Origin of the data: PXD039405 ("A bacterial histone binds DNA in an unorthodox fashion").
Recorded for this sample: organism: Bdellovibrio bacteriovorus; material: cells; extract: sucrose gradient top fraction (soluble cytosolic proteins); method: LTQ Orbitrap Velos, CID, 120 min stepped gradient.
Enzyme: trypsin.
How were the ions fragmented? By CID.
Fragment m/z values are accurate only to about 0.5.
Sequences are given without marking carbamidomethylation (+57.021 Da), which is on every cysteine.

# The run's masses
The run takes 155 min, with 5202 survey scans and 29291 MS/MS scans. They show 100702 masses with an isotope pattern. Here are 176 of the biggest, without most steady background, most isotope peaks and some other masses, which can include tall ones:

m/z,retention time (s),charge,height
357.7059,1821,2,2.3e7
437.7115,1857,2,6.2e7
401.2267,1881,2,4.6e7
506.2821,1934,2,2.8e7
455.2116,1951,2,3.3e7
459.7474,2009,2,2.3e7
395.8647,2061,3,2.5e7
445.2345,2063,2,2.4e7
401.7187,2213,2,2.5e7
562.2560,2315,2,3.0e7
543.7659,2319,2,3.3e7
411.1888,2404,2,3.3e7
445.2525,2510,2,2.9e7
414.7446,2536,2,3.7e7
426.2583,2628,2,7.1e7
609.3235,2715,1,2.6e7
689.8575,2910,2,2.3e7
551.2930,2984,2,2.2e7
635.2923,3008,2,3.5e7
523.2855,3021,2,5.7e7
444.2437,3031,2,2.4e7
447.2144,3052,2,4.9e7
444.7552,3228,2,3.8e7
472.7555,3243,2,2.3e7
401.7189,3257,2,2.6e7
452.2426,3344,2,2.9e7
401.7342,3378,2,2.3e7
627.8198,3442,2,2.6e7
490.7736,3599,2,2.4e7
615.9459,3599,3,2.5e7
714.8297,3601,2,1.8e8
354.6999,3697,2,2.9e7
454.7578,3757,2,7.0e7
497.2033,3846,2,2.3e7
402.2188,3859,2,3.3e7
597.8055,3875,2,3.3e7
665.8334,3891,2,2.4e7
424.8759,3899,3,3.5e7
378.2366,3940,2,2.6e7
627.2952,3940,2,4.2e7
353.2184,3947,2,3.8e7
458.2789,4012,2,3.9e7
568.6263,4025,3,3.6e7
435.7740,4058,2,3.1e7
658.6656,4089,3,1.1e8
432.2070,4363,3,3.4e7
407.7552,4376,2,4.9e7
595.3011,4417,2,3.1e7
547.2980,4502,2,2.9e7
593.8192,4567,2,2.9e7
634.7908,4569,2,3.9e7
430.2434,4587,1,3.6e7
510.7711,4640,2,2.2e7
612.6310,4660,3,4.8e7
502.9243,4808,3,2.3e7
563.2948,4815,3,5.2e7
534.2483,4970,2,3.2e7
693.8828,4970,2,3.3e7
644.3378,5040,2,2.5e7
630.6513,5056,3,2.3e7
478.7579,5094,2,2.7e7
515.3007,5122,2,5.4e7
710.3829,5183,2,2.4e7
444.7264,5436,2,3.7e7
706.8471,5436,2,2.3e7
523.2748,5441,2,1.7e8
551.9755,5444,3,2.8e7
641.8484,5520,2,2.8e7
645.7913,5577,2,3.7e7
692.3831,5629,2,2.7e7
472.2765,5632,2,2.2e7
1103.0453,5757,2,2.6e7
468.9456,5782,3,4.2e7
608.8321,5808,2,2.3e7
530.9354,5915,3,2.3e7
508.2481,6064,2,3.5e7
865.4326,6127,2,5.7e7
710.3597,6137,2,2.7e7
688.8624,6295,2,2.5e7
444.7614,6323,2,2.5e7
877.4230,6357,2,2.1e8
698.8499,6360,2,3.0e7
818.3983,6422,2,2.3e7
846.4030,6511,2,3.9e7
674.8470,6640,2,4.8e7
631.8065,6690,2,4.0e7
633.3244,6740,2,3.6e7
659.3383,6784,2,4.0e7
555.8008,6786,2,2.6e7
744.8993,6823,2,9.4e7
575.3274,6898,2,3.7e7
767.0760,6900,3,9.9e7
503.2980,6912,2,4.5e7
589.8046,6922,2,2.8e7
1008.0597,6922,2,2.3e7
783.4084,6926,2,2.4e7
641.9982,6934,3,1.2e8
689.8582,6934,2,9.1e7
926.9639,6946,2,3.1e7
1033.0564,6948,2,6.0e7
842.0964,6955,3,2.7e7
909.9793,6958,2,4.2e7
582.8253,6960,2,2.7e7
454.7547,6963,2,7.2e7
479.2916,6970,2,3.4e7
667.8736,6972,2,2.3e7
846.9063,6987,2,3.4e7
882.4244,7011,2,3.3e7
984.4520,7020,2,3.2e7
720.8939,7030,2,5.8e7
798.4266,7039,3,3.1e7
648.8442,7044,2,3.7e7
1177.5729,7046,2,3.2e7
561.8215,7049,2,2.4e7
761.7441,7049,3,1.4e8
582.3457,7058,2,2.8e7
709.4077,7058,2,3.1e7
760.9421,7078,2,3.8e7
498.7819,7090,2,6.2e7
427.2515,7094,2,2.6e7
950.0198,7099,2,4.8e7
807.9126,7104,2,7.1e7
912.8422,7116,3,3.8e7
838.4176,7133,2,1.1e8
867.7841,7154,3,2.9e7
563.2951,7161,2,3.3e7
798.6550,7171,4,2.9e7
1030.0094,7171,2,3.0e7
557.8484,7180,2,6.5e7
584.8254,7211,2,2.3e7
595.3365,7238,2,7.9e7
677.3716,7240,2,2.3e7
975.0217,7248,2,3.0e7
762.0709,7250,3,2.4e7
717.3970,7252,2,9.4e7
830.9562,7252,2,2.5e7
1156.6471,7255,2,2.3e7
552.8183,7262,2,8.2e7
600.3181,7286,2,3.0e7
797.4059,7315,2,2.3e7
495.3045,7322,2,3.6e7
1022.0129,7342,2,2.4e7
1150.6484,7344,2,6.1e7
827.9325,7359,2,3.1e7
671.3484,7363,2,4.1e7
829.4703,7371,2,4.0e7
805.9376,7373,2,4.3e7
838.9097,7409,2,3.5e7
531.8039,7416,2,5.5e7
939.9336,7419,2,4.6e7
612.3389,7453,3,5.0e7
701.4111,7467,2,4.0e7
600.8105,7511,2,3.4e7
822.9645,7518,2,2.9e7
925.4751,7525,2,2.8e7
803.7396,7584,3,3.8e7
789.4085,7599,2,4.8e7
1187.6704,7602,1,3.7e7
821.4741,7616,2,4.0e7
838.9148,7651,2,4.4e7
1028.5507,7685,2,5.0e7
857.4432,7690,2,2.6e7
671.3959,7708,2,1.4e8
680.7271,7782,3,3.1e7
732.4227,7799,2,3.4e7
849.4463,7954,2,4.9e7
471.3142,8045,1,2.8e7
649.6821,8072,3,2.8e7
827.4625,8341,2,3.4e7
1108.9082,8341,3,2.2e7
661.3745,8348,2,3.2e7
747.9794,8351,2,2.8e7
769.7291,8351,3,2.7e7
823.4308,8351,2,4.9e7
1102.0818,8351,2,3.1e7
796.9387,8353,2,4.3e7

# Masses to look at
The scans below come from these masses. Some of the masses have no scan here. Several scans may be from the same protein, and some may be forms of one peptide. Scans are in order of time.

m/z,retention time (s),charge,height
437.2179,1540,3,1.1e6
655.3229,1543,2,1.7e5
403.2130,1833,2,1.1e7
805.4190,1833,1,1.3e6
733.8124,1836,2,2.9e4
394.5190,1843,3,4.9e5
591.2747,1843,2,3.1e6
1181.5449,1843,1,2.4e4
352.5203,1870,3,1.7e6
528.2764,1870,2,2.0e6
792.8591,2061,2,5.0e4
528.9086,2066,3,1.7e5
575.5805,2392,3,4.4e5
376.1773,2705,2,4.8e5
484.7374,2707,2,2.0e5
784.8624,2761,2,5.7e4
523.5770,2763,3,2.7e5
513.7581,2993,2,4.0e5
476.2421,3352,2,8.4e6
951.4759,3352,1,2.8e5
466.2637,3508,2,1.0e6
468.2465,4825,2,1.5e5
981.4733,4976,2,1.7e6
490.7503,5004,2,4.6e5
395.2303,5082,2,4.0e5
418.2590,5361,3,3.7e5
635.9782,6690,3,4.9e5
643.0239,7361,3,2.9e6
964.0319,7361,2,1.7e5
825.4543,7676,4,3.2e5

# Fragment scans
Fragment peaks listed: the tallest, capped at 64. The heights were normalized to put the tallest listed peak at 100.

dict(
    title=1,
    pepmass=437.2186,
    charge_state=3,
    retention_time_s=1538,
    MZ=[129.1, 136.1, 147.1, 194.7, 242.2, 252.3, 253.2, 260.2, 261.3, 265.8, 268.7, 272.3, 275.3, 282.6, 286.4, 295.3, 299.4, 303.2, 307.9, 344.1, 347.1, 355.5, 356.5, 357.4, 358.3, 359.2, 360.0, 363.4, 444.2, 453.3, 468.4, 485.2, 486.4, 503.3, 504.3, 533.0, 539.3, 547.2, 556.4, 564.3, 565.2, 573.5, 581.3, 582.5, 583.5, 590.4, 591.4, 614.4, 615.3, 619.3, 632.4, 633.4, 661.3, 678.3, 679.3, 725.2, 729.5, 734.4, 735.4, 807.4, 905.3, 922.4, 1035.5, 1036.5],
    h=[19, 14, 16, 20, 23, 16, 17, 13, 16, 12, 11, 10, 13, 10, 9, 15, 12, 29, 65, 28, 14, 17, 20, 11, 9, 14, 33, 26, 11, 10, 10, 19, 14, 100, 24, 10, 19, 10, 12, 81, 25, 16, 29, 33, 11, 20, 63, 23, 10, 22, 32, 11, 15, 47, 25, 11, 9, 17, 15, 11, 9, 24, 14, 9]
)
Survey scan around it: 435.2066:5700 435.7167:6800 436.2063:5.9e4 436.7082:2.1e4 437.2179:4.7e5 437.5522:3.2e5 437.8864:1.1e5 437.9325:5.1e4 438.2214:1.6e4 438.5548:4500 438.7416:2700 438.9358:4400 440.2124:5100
Candidates: {"YRDENEDLKK": "very strong"}
From: Uncharacterized protein (Bd2687, Q6MJT1)
Peak identities: y(1)-H2O+ (129.1); immonium Y (136.1); y(1)+ (147.1); y(3)++ (194.7); y(4)++ (252.3); y(2)+ (275.3); b(4)++ (282.6); y(5)-H2O++ (307.9); y(4)+ (503.3); y(4)+ iso1 (504.3); b(4)-NH3+ (547.2); b(4)+ (564.3); b(4)+ iso1 (565.2); b(9)++ (582.5); y(5)+ (632.4); y(5)+ iso1 (633.4); b(5)+ (678.3); b(5)+ iso1 (679.3); b(6)+ (807.4); b(7)+ (922.4); b(8)+ (1035.5); b(8)+ iso1 (1036.5)

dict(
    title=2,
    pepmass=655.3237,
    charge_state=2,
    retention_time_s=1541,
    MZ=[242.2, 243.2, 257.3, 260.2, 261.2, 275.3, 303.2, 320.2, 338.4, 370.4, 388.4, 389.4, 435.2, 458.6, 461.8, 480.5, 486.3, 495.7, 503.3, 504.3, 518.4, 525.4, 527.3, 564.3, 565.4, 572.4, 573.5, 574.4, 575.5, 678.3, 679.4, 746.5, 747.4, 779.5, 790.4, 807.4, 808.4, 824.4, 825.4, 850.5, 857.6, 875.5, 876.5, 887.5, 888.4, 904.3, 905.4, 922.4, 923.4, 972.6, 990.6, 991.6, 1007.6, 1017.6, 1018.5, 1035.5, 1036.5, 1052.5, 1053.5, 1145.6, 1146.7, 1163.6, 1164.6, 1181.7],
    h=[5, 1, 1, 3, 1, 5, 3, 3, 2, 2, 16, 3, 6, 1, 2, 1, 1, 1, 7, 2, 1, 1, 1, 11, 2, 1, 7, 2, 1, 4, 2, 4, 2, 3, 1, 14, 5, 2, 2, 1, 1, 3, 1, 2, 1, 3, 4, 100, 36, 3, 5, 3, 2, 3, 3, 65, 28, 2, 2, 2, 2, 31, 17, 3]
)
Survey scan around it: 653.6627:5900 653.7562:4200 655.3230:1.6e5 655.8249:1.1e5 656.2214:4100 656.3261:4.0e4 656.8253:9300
The same neutral mass as scan 1, at another charge and at about the same time. Shared peaks include scan 1's b(4)+, b(5)+, b(6)+, b(7)+, b(8)+, y(2)+ and y(4)+.
Candidates: {"YRDENEDLKK": "very strong"}
From: Uncharacterized protein (Bd2687, Q6MJT1)
Peak identities: y(2)+ (275.3); b(2)-NH3+ (303.2); b(2)+ (320.2); y(3)+ (388.4); y(3)+ iso1 (389.4); b(3)+ (435.2); y(4)+ (503.3); y(4)+ iso1 (504.3); b(4)+ (564.3); b(4)+ iso1 (565.4); b(5)+ (678.3); b(5)+ iso1 (679.4); y(6)+ (746.5); y(6)+ iso1 (747.4); b(6)+ (807.4); b(6)+ iso1 (808.4); y(7)+ (875.5); y(7)+ iso1 (876.5); b(7)-H2O+ (904.3); b(7)-NH3+ (905.4); b(7)+ (922.4); b(7)+ iso1 (923.4); y(8)-H2O+ (972.6); y(8)+ (990.6); y(8)+ iso1 (991.6); a(8)+ (1007.6); b(8)-H2O+ (1017.6); b(8)+ (1035.5); b(8)+ iso1 (1036.5); b(9)+ (1163.6); b(9)+ iso1 (1164.6)

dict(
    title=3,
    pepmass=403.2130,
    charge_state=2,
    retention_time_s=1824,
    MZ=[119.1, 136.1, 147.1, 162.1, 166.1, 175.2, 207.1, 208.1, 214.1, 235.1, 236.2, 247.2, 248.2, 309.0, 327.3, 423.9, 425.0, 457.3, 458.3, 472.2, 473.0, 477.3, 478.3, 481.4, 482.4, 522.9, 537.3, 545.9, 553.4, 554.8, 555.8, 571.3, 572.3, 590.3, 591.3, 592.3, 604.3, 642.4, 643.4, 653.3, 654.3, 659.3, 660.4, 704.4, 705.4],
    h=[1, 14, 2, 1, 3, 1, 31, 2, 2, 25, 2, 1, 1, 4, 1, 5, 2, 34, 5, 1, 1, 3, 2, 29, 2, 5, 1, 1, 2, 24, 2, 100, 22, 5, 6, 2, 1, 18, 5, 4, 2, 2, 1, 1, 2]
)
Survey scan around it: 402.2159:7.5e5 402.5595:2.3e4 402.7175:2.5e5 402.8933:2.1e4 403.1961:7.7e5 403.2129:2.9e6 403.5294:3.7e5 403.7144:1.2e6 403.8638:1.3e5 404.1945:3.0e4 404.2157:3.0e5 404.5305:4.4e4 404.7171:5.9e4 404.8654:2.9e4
Candidates: {"YANPNVK": "strong"}
From: Malate dehydrogenase (mdh, P61973)
Peak identities: a(2)+ (207.1); b(2)+ (235.1); y(4)+ (457.3); y(4)+ iso1 (458.3); y(5)-H2O+ (553.4); y(5)+ (571.3); y(5)+ iso1 (572.3); y(6)+ (642.4); y(6)+ iso1 (643.4); b(6)+ (659.3); b(6)+ iso1 (660.4)

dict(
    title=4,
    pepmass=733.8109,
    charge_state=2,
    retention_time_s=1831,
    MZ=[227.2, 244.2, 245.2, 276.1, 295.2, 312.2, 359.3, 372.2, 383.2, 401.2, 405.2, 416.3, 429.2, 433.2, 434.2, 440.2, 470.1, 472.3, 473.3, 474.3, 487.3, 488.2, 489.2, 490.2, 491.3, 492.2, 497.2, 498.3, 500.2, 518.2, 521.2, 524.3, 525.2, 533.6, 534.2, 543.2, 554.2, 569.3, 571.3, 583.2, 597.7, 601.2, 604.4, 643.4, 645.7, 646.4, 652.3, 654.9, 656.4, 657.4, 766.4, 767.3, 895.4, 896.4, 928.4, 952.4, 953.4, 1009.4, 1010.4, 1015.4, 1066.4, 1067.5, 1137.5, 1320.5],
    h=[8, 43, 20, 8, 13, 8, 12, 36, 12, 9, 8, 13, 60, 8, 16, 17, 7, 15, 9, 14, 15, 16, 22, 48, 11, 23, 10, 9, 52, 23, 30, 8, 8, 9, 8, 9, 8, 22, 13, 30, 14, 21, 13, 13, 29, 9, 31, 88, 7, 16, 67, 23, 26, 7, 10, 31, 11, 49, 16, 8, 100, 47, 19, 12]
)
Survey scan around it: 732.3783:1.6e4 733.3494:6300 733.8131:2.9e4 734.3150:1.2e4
Candidates: {"SAGGGAGGGEGGMSSAEK": "very strong"}
From: Uncharacterized protein (Bd2687, Q6MJT1)
Peak identities: y(2)+ (276.1); b(5)-H2O+ (312.2); b(6)-H2O+ (383.2); b(6)+ (401.2); y(4)-H2O+ (416.3); y(4)+ (434.2); b(7)-H2O+ (440.2); a(8)+ (487.3); b(8)-H2O+ (497.2); y(5)+ (521.2); b(9)-H2O+ (554.2); y(13)++ (569.3); y(14)++ (597.7); y(6)+ (652.3); y(16)++ (654.9); y(8)+ (766.4); y(8)+ iso1 (767.3); y(9)+ (895.4); y(9)+ iso1 (896.4); b(13)-H2O+ (928.4); y(10)+ (952.4); y(10)+ iso1 (953.4); y(11)+ (1009.4); y(11)+ iso1 (1010.4); b(14)-H2O+ (1015.4); y(12)+ (1066.4); y(12)+ iso1 (1067.5); y(13)+ (1137.5); b(17)+ (1320.5)

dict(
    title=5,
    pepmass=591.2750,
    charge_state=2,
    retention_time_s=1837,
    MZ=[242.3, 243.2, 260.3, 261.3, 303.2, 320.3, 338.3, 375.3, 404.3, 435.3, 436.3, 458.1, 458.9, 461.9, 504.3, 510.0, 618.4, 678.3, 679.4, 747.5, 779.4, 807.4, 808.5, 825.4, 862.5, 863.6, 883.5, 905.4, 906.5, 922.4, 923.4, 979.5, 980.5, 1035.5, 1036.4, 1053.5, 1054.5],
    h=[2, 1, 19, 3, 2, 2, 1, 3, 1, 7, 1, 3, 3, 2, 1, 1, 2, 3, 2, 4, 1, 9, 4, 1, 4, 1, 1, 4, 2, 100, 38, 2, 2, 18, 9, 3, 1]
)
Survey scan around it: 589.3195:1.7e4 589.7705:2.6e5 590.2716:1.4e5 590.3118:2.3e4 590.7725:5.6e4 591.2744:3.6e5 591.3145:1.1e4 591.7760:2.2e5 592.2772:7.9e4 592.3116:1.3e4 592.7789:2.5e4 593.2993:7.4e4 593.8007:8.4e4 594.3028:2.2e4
Against scan 2, the neutral mass is about 128.10 Da lighter. The peaks in common include that scan's b(2)+, b(3)+, b(5)+, b(6)+, b(7)+ and b(8)+. Shifted by that mass: that scan's y(3)+ to 260.3 (y(2)+ here), y(4)+ to 375.3 (y(3)+ here), y(6)+ to 618.4 (y(5)+ here), y(7)+ to 747.5 (y(6)+ here), y(8)+ to 862.5 (y(7)+ here).
Candidates: {"YRDENEDLK": "very strong"}
From: Uncharacterized protein (Bd2687, Q6MJT1)
Peak identities: y(2)-H2O+ (242.3); y(2)+ (260.3); b(2)-NH3+ (303.2); b(2)+ (320.3); y(3)+ (375.3); b(3)+ (435.3); b(3)+ iso1 (436.3); y(5)+ (618.4); b(5)+ (678.3); b(5)+ iso1 (679.4); y(6)+ (747.5); b(6)+ (807.4); b(6)+ iso1 (808.5); y(7)+ (862.5); y(7)+ iso1 (863.6); b(7)-NH3+ (905.4); b(7)-NH3+ iso1 (906.5); b(7)+ (922.4); b(7)+ iso1 (923.4); b(8)+ (1035.5); b(8)+ iso1 (1036.4)

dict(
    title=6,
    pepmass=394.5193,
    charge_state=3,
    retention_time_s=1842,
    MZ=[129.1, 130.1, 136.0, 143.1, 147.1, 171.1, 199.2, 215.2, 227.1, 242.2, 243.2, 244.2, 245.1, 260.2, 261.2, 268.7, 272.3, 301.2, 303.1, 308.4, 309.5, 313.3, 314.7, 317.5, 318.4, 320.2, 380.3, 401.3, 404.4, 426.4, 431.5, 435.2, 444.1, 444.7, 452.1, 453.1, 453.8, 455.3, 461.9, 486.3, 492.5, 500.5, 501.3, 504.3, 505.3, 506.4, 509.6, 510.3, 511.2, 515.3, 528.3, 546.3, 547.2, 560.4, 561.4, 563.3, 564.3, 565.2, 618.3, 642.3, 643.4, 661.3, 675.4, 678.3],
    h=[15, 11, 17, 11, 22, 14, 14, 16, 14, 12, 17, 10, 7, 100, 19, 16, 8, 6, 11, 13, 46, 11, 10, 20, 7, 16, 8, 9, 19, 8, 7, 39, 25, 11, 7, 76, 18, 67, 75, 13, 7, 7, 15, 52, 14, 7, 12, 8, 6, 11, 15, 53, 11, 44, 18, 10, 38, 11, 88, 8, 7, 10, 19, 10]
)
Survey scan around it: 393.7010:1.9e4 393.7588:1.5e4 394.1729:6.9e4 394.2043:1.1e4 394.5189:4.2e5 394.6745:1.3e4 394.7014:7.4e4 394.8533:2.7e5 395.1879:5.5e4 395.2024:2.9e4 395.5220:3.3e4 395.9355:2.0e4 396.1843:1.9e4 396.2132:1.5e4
The same neutral mass as scan 5, in a different charge state and at about the same time. Shared peaks include that scan's b(2)+, b(3)+, b(5)+, y(2)+ and y(5)+.
Candidates: {"YRDENEDLK": "very strong"}
From: Uncharacterized protein (Bd2687, Q6MJT1)
Peak identities: y(1)-H2O+ (129.1); y(1)+ (147.1); y(2)-H2O+ (242.2); y(2)-NH3+ (243.2); y(2)+ (260.2); b(2)-NH3+ (303.1); y(5)++ (309.5); b(2)+ (320.2); b(6)++ (404.4); b(3)+ (435.2); b(7)++ (461.9); y(4)+ (504.3); y(4)+ iso1 (505.3); b(4)-H2O+ (546.3); b(4)-H2O+ iso1 (547.2); b(4)+ (564.3); b(4)+ iso1 (565.2); y(5)+ (618.3); b(5)+ (678.3)

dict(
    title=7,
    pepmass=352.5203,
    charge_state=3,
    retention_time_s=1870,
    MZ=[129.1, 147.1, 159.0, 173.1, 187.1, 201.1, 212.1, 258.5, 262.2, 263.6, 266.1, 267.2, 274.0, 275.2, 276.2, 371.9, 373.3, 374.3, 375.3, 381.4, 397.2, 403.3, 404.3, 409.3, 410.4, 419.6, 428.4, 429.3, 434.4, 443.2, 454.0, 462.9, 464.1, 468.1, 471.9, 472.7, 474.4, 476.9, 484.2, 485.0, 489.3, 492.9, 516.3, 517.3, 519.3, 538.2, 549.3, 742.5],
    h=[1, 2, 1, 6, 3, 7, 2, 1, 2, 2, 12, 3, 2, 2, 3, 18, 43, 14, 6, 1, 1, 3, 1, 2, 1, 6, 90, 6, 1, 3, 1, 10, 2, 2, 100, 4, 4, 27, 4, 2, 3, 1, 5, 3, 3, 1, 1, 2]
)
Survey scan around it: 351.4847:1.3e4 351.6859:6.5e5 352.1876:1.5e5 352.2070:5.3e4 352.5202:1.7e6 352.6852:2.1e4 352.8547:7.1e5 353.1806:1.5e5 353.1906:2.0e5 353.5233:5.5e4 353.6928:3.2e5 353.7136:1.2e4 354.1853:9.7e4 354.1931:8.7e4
Candidates: {"LSLSENHQK": "very strong"}
From: Uncharacterized protein (Bd2687, Q6MJT1)
Peak identities: a(2)+ (173.1); y(4)++ (263.6); b(5)++ (266.1); y(2)+ (275.2); y(6)++ (371.9); y(7)++ (428.4); y(8)-H2O++ (462.9); y(8)++ (471.9); y(6)+ (742.5)

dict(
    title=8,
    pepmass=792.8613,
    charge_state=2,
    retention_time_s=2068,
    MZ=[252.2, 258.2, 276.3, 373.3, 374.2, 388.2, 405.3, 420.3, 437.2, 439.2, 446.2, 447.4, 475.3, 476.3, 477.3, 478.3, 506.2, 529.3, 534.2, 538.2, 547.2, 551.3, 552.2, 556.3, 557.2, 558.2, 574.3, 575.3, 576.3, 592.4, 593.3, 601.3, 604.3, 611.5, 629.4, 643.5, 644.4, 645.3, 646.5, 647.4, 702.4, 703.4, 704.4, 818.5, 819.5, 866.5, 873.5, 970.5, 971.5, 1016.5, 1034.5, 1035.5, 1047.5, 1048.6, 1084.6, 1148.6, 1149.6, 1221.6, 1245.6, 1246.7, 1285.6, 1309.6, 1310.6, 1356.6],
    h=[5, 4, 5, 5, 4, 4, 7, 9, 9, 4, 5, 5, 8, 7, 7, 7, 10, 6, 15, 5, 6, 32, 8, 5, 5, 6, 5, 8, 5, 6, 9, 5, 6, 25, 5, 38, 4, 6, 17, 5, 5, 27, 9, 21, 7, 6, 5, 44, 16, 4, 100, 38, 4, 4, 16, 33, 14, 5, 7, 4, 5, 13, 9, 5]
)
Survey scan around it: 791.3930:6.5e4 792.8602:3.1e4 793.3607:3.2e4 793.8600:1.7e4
Candidates: {"MPAHNPAVTQM(+15.99)DEK": "very strong"}
From: Putative nitrogen-fixing protein NifU (NifU, Q6MRA2)
Peak identities: y(2)-H2O+ (258.2); y(2)+ (276.3); b(4)+ (437.2); b(5)-NH3+ (534.2); y(4)+ (538.2); b(5)+ (551.3); b(5)+ iso1 (552.2); y(11)++ (643.5); b(12)-H2O++ (646.5); b(7)-NH3+ (702.4); b(8)+ (818.5); b(8)+ iso1 (819.5); y(7)+ (866.5); y(9)-H2O+ (1016.5); y(9)+ (1034.5); y(9)+ iso1 (1035.5); b(10)+ (1047.5); y(10)+ (1148.6); y(10)+ iso1 (1149.6); y(11)+ (1285.6); b(12)+ (1309.6); b(12)+ iso1 (1310.6); y(12)+ (1356.6)

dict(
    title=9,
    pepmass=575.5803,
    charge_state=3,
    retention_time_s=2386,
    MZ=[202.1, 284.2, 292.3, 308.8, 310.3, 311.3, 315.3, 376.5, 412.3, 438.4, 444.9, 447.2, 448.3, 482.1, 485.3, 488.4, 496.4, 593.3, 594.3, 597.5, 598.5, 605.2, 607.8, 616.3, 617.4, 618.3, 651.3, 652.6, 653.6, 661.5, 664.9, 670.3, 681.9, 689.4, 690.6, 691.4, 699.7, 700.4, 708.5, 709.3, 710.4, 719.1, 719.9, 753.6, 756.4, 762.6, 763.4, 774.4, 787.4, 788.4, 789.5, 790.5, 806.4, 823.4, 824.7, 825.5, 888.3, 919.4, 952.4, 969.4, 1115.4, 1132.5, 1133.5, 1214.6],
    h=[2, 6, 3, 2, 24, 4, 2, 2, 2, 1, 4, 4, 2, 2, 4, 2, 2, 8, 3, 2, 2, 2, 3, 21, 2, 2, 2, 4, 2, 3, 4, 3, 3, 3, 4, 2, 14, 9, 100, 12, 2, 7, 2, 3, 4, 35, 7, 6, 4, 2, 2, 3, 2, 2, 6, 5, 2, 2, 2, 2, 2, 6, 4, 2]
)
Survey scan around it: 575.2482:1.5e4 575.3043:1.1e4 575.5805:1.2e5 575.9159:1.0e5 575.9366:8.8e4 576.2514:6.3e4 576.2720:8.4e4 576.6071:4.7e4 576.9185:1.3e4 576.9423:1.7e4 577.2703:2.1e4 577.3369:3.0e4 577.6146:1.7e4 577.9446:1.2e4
Candidates: {"SNSDQHHYYPADYK": "very strong"}
From: Serine protease/subtilase (Bd1283, Q6MNH2)
Peak identities: y(2)-H2O+ (292.3); y(2)+ (310.3); b(8)++ (485.3); y(5)+ (593.3); y(5)+ iso1 (594.3); y(10)++ (661.5); b(12)-H2O++ or b(12)-NH3++ (699.7); b(12)++ (708.5); y(11)++ (719.1); y(6)+ (756.4); y(12)++ (762.6); b(7)+ (806.4); y(7)+ (919.4); b(8)+ (969.4); b(9)-NH3+ (1115.4); b(9)+ (1132.5); b(9)+ iso1 (1133.5)

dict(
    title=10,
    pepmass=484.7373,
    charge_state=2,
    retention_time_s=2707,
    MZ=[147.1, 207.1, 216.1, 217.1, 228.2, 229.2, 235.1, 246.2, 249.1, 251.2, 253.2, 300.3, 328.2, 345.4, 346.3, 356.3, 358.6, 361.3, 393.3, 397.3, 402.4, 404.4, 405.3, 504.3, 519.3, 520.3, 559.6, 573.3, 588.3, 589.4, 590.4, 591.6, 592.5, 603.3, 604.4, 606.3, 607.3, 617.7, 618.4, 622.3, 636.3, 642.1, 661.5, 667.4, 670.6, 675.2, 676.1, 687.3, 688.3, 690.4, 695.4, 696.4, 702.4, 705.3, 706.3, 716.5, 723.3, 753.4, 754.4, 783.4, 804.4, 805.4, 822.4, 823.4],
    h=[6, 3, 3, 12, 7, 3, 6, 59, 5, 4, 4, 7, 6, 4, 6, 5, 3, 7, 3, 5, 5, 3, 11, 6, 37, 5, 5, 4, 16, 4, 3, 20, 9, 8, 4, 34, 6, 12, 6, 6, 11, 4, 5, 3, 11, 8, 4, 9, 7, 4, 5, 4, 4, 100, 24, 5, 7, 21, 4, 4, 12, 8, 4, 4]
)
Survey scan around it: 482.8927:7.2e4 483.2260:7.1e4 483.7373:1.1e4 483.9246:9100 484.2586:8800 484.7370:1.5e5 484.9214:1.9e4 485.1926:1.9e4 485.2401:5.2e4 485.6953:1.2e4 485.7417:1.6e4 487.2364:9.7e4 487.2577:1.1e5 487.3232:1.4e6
Candidates: {"QSFSASDVK": "very strong"}
From: Serine protease/subtilase (Bd1283, Q6MNH2)
Peak identities: y(1)+ (147.1); b(2)+ (216.1); y(2)-H2O+ (228.2); y(2)+ (246.2); y(3)+ (361.3); b(5)-NH3+ (504.3); y(5)+ (519.3); y(5)+ iso1 (520.3); y(6)-H2O+ (588.3); y(6)+ (606.3); y(6)+ iso1 (607.3); a(7)+ (695.4); b(7)-H2O+ (705.3); b(7)+ (723.3); y(7)+ (753.4); y(7)+ iso1 (754.4); b(8)-H2O+ (804.4); y(8)-NH3+ (823.4)

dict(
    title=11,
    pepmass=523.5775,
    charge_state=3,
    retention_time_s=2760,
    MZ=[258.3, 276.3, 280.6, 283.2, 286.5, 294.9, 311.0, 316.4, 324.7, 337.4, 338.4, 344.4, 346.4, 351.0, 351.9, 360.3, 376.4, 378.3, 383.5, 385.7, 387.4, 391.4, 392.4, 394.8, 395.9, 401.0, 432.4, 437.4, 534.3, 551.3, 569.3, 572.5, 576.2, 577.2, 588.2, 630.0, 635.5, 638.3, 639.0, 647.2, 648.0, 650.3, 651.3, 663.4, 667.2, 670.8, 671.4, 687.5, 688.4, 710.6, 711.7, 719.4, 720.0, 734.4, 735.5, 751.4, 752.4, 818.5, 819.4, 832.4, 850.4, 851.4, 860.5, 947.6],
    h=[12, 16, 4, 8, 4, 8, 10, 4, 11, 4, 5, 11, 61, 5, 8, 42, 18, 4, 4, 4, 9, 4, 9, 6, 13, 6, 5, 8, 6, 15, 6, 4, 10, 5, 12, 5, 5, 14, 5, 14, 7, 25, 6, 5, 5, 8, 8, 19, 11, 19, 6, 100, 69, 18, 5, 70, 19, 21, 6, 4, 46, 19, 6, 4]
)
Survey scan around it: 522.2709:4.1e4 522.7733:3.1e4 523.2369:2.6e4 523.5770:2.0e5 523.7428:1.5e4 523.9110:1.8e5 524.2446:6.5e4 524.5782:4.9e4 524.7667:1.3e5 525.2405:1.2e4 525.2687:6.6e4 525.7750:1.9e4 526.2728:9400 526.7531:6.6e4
Against scan 8, the neutral mass is about 16.00 Da lighter. Recurring here: that scan's b(5)+, b(8)+ and y(2)+. Moved by the same mass, divided by the ion's charge: that scan's y(7)+ to 850.4, y(11)++ to 635.5.
Candidates: {"MPAHNPAVTQMDEK": "very strong"}
From: Putative nitrogen-fixing protein NifU (NifU, Q6MRA2)
Peak identities: y(2)-H2O+ (258.3); y(2)+ (276.3); b(6)++ (324.7); b(7)++ (360.3); y(6)++ (376.4); y(3)+ (391.4); b(5)-NH3+ (534.3); b(5)+ (551.3); y(11)++ (635.5); b(12)++ (647.2); y(5)+ (650.3); y(5)+ iso1 (651.3); y(12)++ (670.8); b(7)+ or y(13)++ (719.4); y(6)-NH3+ (734.4); y(6)-NH3+ iso1 (735.5); y(6)+ (751.4); y(6)+ iso1 (752.4); b(8)+ (818.5); b(8)+ iso1 (819.4); y(7)+ (850.4); y(7)+ iso1 (851.4)

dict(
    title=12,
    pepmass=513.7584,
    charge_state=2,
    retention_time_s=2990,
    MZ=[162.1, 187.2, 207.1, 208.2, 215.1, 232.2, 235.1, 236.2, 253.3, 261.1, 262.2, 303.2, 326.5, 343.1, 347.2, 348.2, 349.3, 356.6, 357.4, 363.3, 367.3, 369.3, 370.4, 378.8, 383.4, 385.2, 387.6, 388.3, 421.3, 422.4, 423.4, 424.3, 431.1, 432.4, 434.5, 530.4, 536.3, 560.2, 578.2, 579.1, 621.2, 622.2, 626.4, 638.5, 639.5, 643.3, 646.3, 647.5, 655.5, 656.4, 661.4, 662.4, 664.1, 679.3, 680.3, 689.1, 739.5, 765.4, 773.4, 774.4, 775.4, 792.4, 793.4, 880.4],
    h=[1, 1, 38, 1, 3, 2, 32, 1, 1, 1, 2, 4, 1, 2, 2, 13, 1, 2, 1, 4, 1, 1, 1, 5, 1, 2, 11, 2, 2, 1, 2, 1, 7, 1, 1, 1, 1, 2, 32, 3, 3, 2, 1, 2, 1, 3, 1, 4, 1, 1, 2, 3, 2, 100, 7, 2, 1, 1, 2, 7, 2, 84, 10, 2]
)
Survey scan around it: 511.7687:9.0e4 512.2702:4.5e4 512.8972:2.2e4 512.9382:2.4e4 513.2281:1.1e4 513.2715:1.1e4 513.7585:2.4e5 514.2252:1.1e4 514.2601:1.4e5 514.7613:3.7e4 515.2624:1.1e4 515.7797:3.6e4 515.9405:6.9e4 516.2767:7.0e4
Candidates: {"SFITSQTDK": "very strong"}
From: Serine protease/subtilase (Bd1283, Q6MNH2)
Peak identities: a(2)+ (207.1); b(2)+ (235.1); b(3)+ (348.2); y(3)+ (363.3); y(7)-H2O++ (387.6); b(4)-H2O+ (431.1); y(5)-H2O+ (560.2); y(5)+ (578.2); y(5)+ iso1 (579.1); y(6)-H2O+ (661.4); y(6)-NH3+ (662.4); y(6)+ (679.3); y(6)+ iso1 (680.3); y(7)-H2O+ (774.4); y(7)+ (792.4); y(7)+ iso1 (793.4)

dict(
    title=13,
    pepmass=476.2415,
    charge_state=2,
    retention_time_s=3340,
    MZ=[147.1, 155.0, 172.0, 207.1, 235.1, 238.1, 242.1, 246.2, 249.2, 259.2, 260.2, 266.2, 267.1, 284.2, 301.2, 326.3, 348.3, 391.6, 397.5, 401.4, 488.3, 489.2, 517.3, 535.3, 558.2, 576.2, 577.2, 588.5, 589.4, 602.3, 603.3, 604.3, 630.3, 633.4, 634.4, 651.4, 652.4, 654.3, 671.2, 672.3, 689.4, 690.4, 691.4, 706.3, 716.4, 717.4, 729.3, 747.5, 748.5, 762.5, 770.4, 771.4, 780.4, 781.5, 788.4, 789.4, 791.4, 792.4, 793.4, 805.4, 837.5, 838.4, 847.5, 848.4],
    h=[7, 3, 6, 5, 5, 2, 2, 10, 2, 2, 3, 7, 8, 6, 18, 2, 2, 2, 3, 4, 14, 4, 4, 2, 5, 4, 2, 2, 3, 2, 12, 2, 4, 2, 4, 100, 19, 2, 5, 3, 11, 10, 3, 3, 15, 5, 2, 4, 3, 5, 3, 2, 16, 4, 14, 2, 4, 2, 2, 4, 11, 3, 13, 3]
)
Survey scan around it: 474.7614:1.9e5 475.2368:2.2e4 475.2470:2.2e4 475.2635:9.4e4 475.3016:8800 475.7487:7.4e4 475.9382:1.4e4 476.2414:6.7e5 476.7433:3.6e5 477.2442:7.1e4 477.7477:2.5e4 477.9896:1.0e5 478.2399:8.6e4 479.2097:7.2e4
Candidates: {"NGEYEIVK": "strong"}
From: Malate dehydrogenase (mdh, P61973)
Peak identities: y(1)+ (147.1); b(2)-NH3+ (155.0); b(2)+ (172.0); y(2)+ (246.2); b(3)-NH3+ (284.2); b(3)+ (301.2); y(4)+ (488.3); y(4)+ iso1 (489.2); b(5)-NH3+ (576.2); y(5)-H2O+ (633.4); y(5)-NH3+ (634.4); y(5)+ (651.4); y(5)+ iso1 (652.4); b(6)-NH3+ (689.4); b(6)+ (706.3); y(6)-H2O+ (762.5); y(6)+ (780.4); y(6)+ iso1 (781.5); b(7)-NH3+ (788.4); b(7)-NH3+ iso1 (789.4); b(7)+ (805.4); y(7)+ (837.5); y(7)+ iso1 (838.4)

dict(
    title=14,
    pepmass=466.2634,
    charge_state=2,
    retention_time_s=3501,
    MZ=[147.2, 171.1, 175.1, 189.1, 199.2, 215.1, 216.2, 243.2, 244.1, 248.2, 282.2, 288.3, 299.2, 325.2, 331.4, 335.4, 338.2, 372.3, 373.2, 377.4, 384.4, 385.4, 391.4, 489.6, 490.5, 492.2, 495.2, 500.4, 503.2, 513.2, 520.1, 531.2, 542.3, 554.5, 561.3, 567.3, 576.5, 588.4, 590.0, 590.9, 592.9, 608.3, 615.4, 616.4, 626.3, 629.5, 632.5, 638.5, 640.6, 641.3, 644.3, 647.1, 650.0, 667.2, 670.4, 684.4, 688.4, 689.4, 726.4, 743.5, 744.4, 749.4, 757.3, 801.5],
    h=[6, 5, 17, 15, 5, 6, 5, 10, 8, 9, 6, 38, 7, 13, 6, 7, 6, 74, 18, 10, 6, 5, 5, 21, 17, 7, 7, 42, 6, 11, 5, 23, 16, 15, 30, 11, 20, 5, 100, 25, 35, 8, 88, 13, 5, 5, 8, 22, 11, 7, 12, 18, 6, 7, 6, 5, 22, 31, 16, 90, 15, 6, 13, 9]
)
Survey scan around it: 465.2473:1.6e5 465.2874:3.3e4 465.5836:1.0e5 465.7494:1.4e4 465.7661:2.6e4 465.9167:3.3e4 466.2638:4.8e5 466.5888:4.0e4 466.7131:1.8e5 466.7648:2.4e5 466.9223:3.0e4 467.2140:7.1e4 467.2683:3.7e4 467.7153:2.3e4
Candidates: {"STQDVLIR": "very strong"}
From: Putative nitrogen-fixing protein NifU (NifU, Q6MRA2)
Peak identities: b(2)-H2O+ (171.1); y(1)+ (175.1); b(2)+ (189.1); y(2)+ (288.3); b(3)-H2O+ (299.2); y(6)++ (372.3); y(4)+ (500.4); a(5)+ (503.2); b(5)-H2O+ (513.2); b(5)+ (531.2); y(5)+ (615.4); y(5)+ iso1 (616.4); b(6)-H2O+ (626.3); b(6)+ (644.3); y(6)-NH3+ (726.4); y(6)+ (743.5); y(6)+ iso1 (744.4); b(7)+ (757.3)

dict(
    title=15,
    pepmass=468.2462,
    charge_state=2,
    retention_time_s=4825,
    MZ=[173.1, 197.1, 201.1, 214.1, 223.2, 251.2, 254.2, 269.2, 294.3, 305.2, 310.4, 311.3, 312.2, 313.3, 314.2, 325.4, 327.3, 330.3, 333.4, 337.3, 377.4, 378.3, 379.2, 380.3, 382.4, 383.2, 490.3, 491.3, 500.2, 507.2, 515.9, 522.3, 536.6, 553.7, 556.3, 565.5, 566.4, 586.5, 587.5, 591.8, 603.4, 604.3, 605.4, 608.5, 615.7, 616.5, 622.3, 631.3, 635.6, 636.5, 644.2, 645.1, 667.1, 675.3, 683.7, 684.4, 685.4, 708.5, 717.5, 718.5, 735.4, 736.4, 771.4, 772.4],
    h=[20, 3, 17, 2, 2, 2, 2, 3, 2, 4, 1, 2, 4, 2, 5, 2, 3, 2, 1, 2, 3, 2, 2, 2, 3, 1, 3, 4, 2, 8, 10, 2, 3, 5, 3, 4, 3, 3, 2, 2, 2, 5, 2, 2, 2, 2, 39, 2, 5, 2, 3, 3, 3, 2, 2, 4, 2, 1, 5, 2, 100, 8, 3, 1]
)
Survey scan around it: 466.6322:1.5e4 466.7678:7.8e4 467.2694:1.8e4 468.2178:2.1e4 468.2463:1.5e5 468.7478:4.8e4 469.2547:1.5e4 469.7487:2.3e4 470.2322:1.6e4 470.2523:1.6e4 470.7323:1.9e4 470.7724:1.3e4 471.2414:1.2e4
Candidates: {"SLIDAMGTK": "very strong"}
From: Serine protease/subtilase (Bd1283, Q6MNH2)
Peak identities: a(2)+ (173.1); b(2)+ (201.1); y(3)+ (305.2); b(3)+ (314.2); y(5)-NH3+ (490.3); y(5)+ (507.2); y(6)-H2O+ (604.3); y(6)-H2O+ iso1 (605.4); y(6)+ (622.3); y(7)-H2O+ (717.5); y(7)-H2O+ iso1 (718.5); y(7)+ (735.4); y(7)+ iso1 (736.4); b(8)-H2O+ (771.4); b(8)-H2O+ iso1 (772.4)

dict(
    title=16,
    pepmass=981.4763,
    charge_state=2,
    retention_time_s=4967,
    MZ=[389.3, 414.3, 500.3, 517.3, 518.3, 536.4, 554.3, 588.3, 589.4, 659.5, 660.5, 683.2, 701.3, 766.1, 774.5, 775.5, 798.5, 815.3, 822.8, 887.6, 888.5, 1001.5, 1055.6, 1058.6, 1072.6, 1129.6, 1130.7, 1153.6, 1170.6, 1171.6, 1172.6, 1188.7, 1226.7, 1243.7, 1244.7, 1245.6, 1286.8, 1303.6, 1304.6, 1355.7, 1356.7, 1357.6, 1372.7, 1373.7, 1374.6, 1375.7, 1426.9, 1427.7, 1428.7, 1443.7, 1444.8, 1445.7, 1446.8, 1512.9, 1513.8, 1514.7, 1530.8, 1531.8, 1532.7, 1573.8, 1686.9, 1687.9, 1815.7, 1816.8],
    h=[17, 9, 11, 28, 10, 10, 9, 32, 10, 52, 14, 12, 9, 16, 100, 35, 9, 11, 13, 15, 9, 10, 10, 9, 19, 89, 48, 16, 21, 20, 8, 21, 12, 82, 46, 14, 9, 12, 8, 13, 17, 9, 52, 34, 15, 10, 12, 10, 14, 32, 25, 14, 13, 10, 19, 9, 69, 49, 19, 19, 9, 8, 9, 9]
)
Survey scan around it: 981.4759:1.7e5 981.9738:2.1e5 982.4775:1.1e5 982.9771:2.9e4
Candidates: {"GSSSISAENGQGIDAAQLEK": "very strong"}
From: Uncharacterized protein (Bd2687, Q6MJT1)
Peak identities: y(3)+ (389.3); b(5)-H2O+ (414.3); y(4)-NH3+ (500.3); y(4)+ (517.3); y(4)+ iso1 (518.3); y(5)+ (588.3); y(5)+ iso1 (589.4); y(6)+ (659.5); y(6)+ iso1 (660.5); b(8)-H2O+ (701.3); y(15)++ (766.1); y(7)+ (774.5); y(7)+ iso1 (775.5); b(9)-H2O+ (815.3); y(8)+ (887.6); y(8)+ iso1 (888.5); b(11)-NH3+ (1001.5); y(10)-NH3+ (1055.6); y(10)+ (1072.6); y(11)+ (1129.6); y(11)+ iso1 (1130.7); b(13)-H2O+ (1170.6); b(13)+ (1188.7); y(12)+ (1243.7); y(12)+ iso1 (1244.7); b(14)+ (1303.6); b(14)+ iso1 (1304.6); y(13)-NH3+ (1355.7); b(15)-H2O+ (1356.7); b(15)-H2O+ iso1 (1357.6); y(13)+ (1372.7); y(13)+ iso1 (1373.7); b(16)-NH3+ (1428.7); y(14)+ (1443.7); y(14)+ iso1 (1444.8); b(16)+ (1445.7); b(16)+ iso1 (1446.8); y(15)-NH3+ (1513.8); y(15)-NH3+ iso1 (1514.7); y(15)+ (1530.8); y(15)+ iso1 (1531.8); b(17)+ (1573.8); b(18)+ (1686.9); b(18)+ iso1 (1687.9)

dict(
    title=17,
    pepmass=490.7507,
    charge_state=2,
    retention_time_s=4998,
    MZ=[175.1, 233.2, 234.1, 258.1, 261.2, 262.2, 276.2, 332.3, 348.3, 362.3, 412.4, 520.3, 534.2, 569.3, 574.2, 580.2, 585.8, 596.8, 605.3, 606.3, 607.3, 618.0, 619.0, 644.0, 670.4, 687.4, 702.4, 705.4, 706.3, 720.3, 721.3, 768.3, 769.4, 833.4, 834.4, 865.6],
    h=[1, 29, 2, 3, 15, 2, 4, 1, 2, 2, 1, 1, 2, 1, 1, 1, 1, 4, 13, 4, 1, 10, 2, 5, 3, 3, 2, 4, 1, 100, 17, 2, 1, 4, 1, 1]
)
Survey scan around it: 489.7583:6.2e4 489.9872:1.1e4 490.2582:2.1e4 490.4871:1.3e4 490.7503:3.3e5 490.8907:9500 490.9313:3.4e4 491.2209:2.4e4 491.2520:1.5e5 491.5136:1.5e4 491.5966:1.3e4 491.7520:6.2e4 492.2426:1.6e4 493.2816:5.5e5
Candidates: {"FIDLTDEK": "strong"}
From: Chemotaxis protein (cheW, Q6MQA0)
Peak identities: a(2)+ (233.2); y(2)-H2O+ (258.1); b(2)+ (261.2); y(2)+ (276.2); a(3)+ (348.3); y(5)+ (605.3); y(5)+ iso1 (606.3); b(6)-H2O+ (687.4); y(6)-H2O+ (702.4); b(6)+ (705.4); b(6)+ iso1 (706.3); y(6)+ (720.3); y(6)+ iso1 (721.3); y(7)+ (833.4)

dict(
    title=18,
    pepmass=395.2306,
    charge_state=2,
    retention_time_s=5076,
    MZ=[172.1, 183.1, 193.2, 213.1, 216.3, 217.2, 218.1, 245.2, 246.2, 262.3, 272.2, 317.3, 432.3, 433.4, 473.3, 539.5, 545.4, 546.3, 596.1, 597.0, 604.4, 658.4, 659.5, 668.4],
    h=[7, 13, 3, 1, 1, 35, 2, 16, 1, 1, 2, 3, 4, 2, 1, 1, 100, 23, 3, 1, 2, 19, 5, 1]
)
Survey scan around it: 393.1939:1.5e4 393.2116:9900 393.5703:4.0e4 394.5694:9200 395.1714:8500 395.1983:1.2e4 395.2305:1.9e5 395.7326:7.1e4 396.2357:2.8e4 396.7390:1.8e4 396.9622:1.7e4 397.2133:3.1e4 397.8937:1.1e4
Candidates: {"MIIDGLK": "strong"}
From: KAP NTPase domain-containing protein (Bd0194, Q6MR98)
Peak identities: a(2)+ (217.2); b(2)+ (245.2); y(3)+ (317.3); y(4)+ (432.3); y(4)+ iso1 (433.4); b(4)+ (473.3); y(5)+ (545.4); y(5)+ iso1 (546.3); y(6)+ (658.4); y(6)+ iso1 (659.5)

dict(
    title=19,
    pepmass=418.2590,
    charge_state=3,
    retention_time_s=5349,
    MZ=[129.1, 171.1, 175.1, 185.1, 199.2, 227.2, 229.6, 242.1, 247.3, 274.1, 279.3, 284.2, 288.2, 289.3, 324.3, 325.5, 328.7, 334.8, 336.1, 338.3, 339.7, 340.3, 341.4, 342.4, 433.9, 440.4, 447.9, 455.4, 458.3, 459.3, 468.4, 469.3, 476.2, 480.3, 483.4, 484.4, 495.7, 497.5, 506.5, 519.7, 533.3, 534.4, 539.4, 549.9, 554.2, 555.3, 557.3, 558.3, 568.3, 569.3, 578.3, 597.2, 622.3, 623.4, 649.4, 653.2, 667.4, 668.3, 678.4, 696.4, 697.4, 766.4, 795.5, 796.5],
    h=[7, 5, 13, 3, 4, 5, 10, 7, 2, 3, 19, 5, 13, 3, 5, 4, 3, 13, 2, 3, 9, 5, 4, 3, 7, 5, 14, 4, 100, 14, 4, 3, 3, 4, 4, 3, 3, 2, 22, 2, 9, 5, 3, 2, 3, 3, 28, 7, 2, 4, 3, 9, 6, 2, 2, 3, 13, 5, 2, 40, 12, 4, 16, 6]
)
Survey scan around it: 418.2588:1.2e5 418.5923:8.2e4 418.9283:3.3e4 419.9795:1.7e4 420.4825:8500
Candidates: {"LKPEEVVVALR": "very strong"}
From: KAP NTPase domain-containing protein (Bd0194, Q6MR98)
Peak identities: y(1)+ (175.1); y(4)++ (229.6); b(2)+ (242.1); y(5)++ (279.3); y(2)+ (288.2); y(6)++ (328.7); b(6)-H2O++ (339.7); b(8)++ (447.9); y(4)+ (458.3); y(4)+ iso1 (459.3); b(4)+ (468.4); y(9)++ (506.5); y(5)+ (557.3); y(5)+ iso1 (558.3); b(5)+ (597.2); b(6)+ (696.4); b(6)+ iso1 (697.4); b(7)+ (795.5); b(7)+ iso1 (796.5)

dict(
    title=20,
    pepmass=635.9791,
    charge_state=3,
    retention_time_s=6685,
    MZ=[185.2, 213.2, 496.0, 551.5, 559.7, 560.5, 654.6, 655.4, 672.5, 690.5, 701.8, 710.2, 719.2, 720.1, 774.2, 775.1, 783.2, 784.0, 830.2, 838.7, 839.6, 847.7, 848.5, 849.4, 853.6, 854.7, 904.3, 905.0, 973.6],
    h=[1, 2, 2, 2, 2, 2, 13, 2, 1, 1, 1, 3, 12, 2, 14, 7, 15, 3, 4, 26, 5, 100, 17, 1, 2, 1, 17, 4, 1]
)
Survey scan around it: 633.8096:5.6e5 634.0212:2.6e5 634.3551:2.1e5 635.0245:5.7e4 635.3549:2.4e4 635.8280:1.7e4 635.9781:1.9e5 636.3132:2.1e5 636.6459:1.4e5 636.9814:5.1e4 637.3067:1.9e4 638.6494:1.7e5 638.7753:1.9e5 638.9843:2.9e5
Candidates: {"VLEQEGMEHYLTEISK": "very strong"}
From: KAP NTPase domain-containing protein (Bd0194, Q6MR98)
Peak identities: b(2)+ (213.2); y(8)++ (496.0); y(9)-H2O++ (551.5); y(11)++ (654.6); y(12)++ (719.2); y(13)-H2O++ or y(13)-NH3++ (774.2); y(13)++ (783.2); y(14)-H2O++ (838.7); y(14)++ (847.7); y(15)++ (904.3)

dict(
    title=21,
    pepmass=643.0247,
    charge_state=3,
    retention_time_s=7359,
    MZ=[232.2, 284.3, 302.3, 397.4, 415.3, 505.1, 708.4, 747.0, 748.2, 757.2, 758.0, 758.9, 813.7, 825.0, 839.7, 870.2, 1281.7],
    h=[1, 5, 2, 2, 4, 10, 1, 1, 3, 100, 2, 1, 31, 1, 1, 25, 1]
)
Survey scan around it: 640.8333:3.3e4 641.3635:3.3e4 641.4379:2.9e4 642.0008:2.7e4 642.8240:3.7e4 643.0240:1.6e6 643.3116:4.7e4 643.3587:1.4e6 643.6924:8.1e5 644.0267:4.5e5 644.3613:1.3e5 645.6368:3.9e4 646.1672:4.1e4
Candidates: {"TSLIPHQLNIAHDVGRR": "strong"}
From: RNA polymerase-associated protein RapA (rapA, P60241, Escherichia coli)
Peak identities: b(3)-H2O+ (284.3); b(3)+ (302.3); b(4)+ (415.3); y(13)+++ (505.1); y(13)++ (757.2); y(14)++ (813.7); y(15)++ (870.2)

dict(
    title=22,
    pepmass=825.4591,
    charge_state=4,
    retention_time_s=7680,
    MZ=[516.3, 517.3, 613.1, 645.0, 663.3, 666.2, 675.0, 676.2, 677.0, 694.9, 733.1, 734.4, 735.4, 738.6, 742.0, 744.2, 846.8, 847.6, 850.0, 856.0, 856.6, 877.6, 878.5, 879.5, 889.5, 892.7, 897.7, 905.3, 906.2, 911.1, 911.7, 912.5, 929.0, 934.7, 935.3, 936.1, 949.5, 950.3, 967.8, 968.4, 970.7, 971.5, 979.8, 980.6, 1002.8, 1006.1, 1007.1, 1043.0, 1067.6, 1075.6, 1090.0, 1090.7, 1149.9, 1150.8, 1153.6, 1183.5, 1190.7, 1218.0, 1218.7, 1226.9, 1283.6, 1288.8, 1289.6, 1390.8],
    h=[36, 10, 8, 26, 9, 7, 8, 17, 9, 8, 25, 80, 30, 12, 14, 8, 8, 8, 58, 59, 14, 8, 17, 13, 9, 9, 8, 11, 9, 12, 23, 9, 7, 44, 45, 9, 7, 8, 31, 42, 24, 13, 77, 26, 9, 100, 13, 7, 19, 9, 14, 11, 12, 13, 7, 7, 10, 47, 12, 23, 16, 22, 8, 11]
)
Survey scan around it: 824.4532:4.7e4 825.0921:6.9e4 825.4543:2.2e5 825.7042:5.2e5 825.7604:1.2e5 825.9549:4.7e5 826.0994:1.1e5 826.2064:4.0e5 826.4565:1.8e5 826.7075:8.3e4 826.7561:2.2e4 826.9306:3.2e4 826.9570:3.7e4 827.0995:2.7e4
Candidates: no confident match

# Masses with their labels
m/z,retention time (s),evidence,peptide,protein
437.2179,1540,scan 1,YRDENEDLKK,Uncharacterized protein (Q6MJT1)
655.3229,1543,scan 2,YRDENEDLKK,Uncharacterized protein (Q6MJT1)
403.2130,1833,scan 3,YANPNVK,mdh
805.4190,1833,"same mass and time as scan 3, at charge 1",YANPNVK,mdh
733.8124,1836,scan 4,SAGGGAGGGEGGMSSAEK,Uncharacterized protein (Q6MJT1)
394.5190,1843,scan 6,YRDENEDLK,Uncharacterized protein (Q6MJT1)
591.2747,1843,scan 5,YRDENEDLK,Uncharacterized protein (Q6MJT1)
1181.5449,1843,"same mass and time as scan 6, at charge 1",YRDENEDLK,Uncharacterized protein (Q6MJT1)
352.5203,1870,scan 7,LSLSENHQK,Uncharacterized protein (Q6MJT1)
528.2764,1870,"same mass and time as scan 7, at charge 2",LSLSENHQK,Uncharacterized protein (Q6MJT1)
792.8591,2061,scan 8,MPAHNPAVTQM(+15.99)DEK,NifU
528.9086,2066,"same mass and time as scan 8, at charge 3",MPAHNPAVTQM(+15.99)DEK,NifU
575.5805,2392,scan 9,SNSDQHHYYPADYK,Serine protease/subtilase (Q6MNH2)
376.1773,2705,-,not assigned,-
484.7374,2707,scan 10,QSFSASDVK,Serine protease/subtilase (Q6MNH2)
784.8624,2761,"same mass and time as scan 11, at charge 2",MPAHNPAVTQMDEK,NifU
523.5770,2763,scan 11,MPAHNPAVTQMDEK,NifU
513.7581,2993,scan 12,SFITSQTDK,Serine protease/subtilase (Q6MNH2)
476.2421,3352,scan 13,NGEYEIVK,mdh
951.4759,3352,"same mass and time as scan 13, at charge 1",NGEYEIVK,mdh
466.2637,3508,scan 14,STQDVLIR,NifU
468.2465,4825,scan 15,SLIDAMGTK,Serine protease/subtilase (Q6MNH2)
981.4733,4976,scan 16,GSSSISAENGQGIDAAQLEK,Uncharacterized protein (Q6MJT1)
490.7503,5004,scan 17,FIDLTDEK,cheW
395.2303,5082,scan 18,MIIDGLK,KAP NTPase domain-containing protein (Q6MR98)
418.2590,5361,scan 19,LKPEEVVVALR,KAP NTPase domain-containing protein (Q6MR98)
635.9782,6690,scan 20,VLEQEGMEHYLTEISK,KAP NTPase domain-containing protein (Q6MR98)
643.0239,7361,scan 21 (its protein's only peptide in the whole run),TSLIPHQLNIAHDVGRR,rapA (rests on one peptide)
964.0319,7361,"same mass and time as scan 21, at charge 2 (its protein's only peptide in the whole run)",TSLIPHQLNIAHDVGRR,rapA (rests on one peptide)
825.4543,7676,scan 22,not assigned,-

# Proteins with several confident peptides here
- Scans 1, 2, 4, 5, 6, 7 and 16: 5 peptides of Uncharacterized protein (Bd2687, Q6MJT1). These scans cover residues 42-61, 130-138, 157-174 and 204-213 of its 325 residues.
- Scans 3 and 13: 2 peptides of Malate dehydrogenase (mdh, P61973). These scans cover residues 121-127 and 298-305 of its 335 residues.
- Scans 8, 11 and 14: 2 peptides of Putative nitrogen-fixing protein NifU (NifU, Q6MRA2). These scans cover residues 2-9 and 91-104 of its 186 residues.
- Scans 9, 10, 12 and 15: 4 peptides of Serine protease/subtilase (Bd1283, Q6MNH2). These scans cover residues 59-67, 272-285, 355-363 and 444-452 of its 467 residues.
- Scans 18, 19 and 20: 3 peptides of KAP NTPase domain-containing protein (Bd0194, Q6MR98). These scans cover residues 290-300, 366-381 and 509-515 of its 750 residues.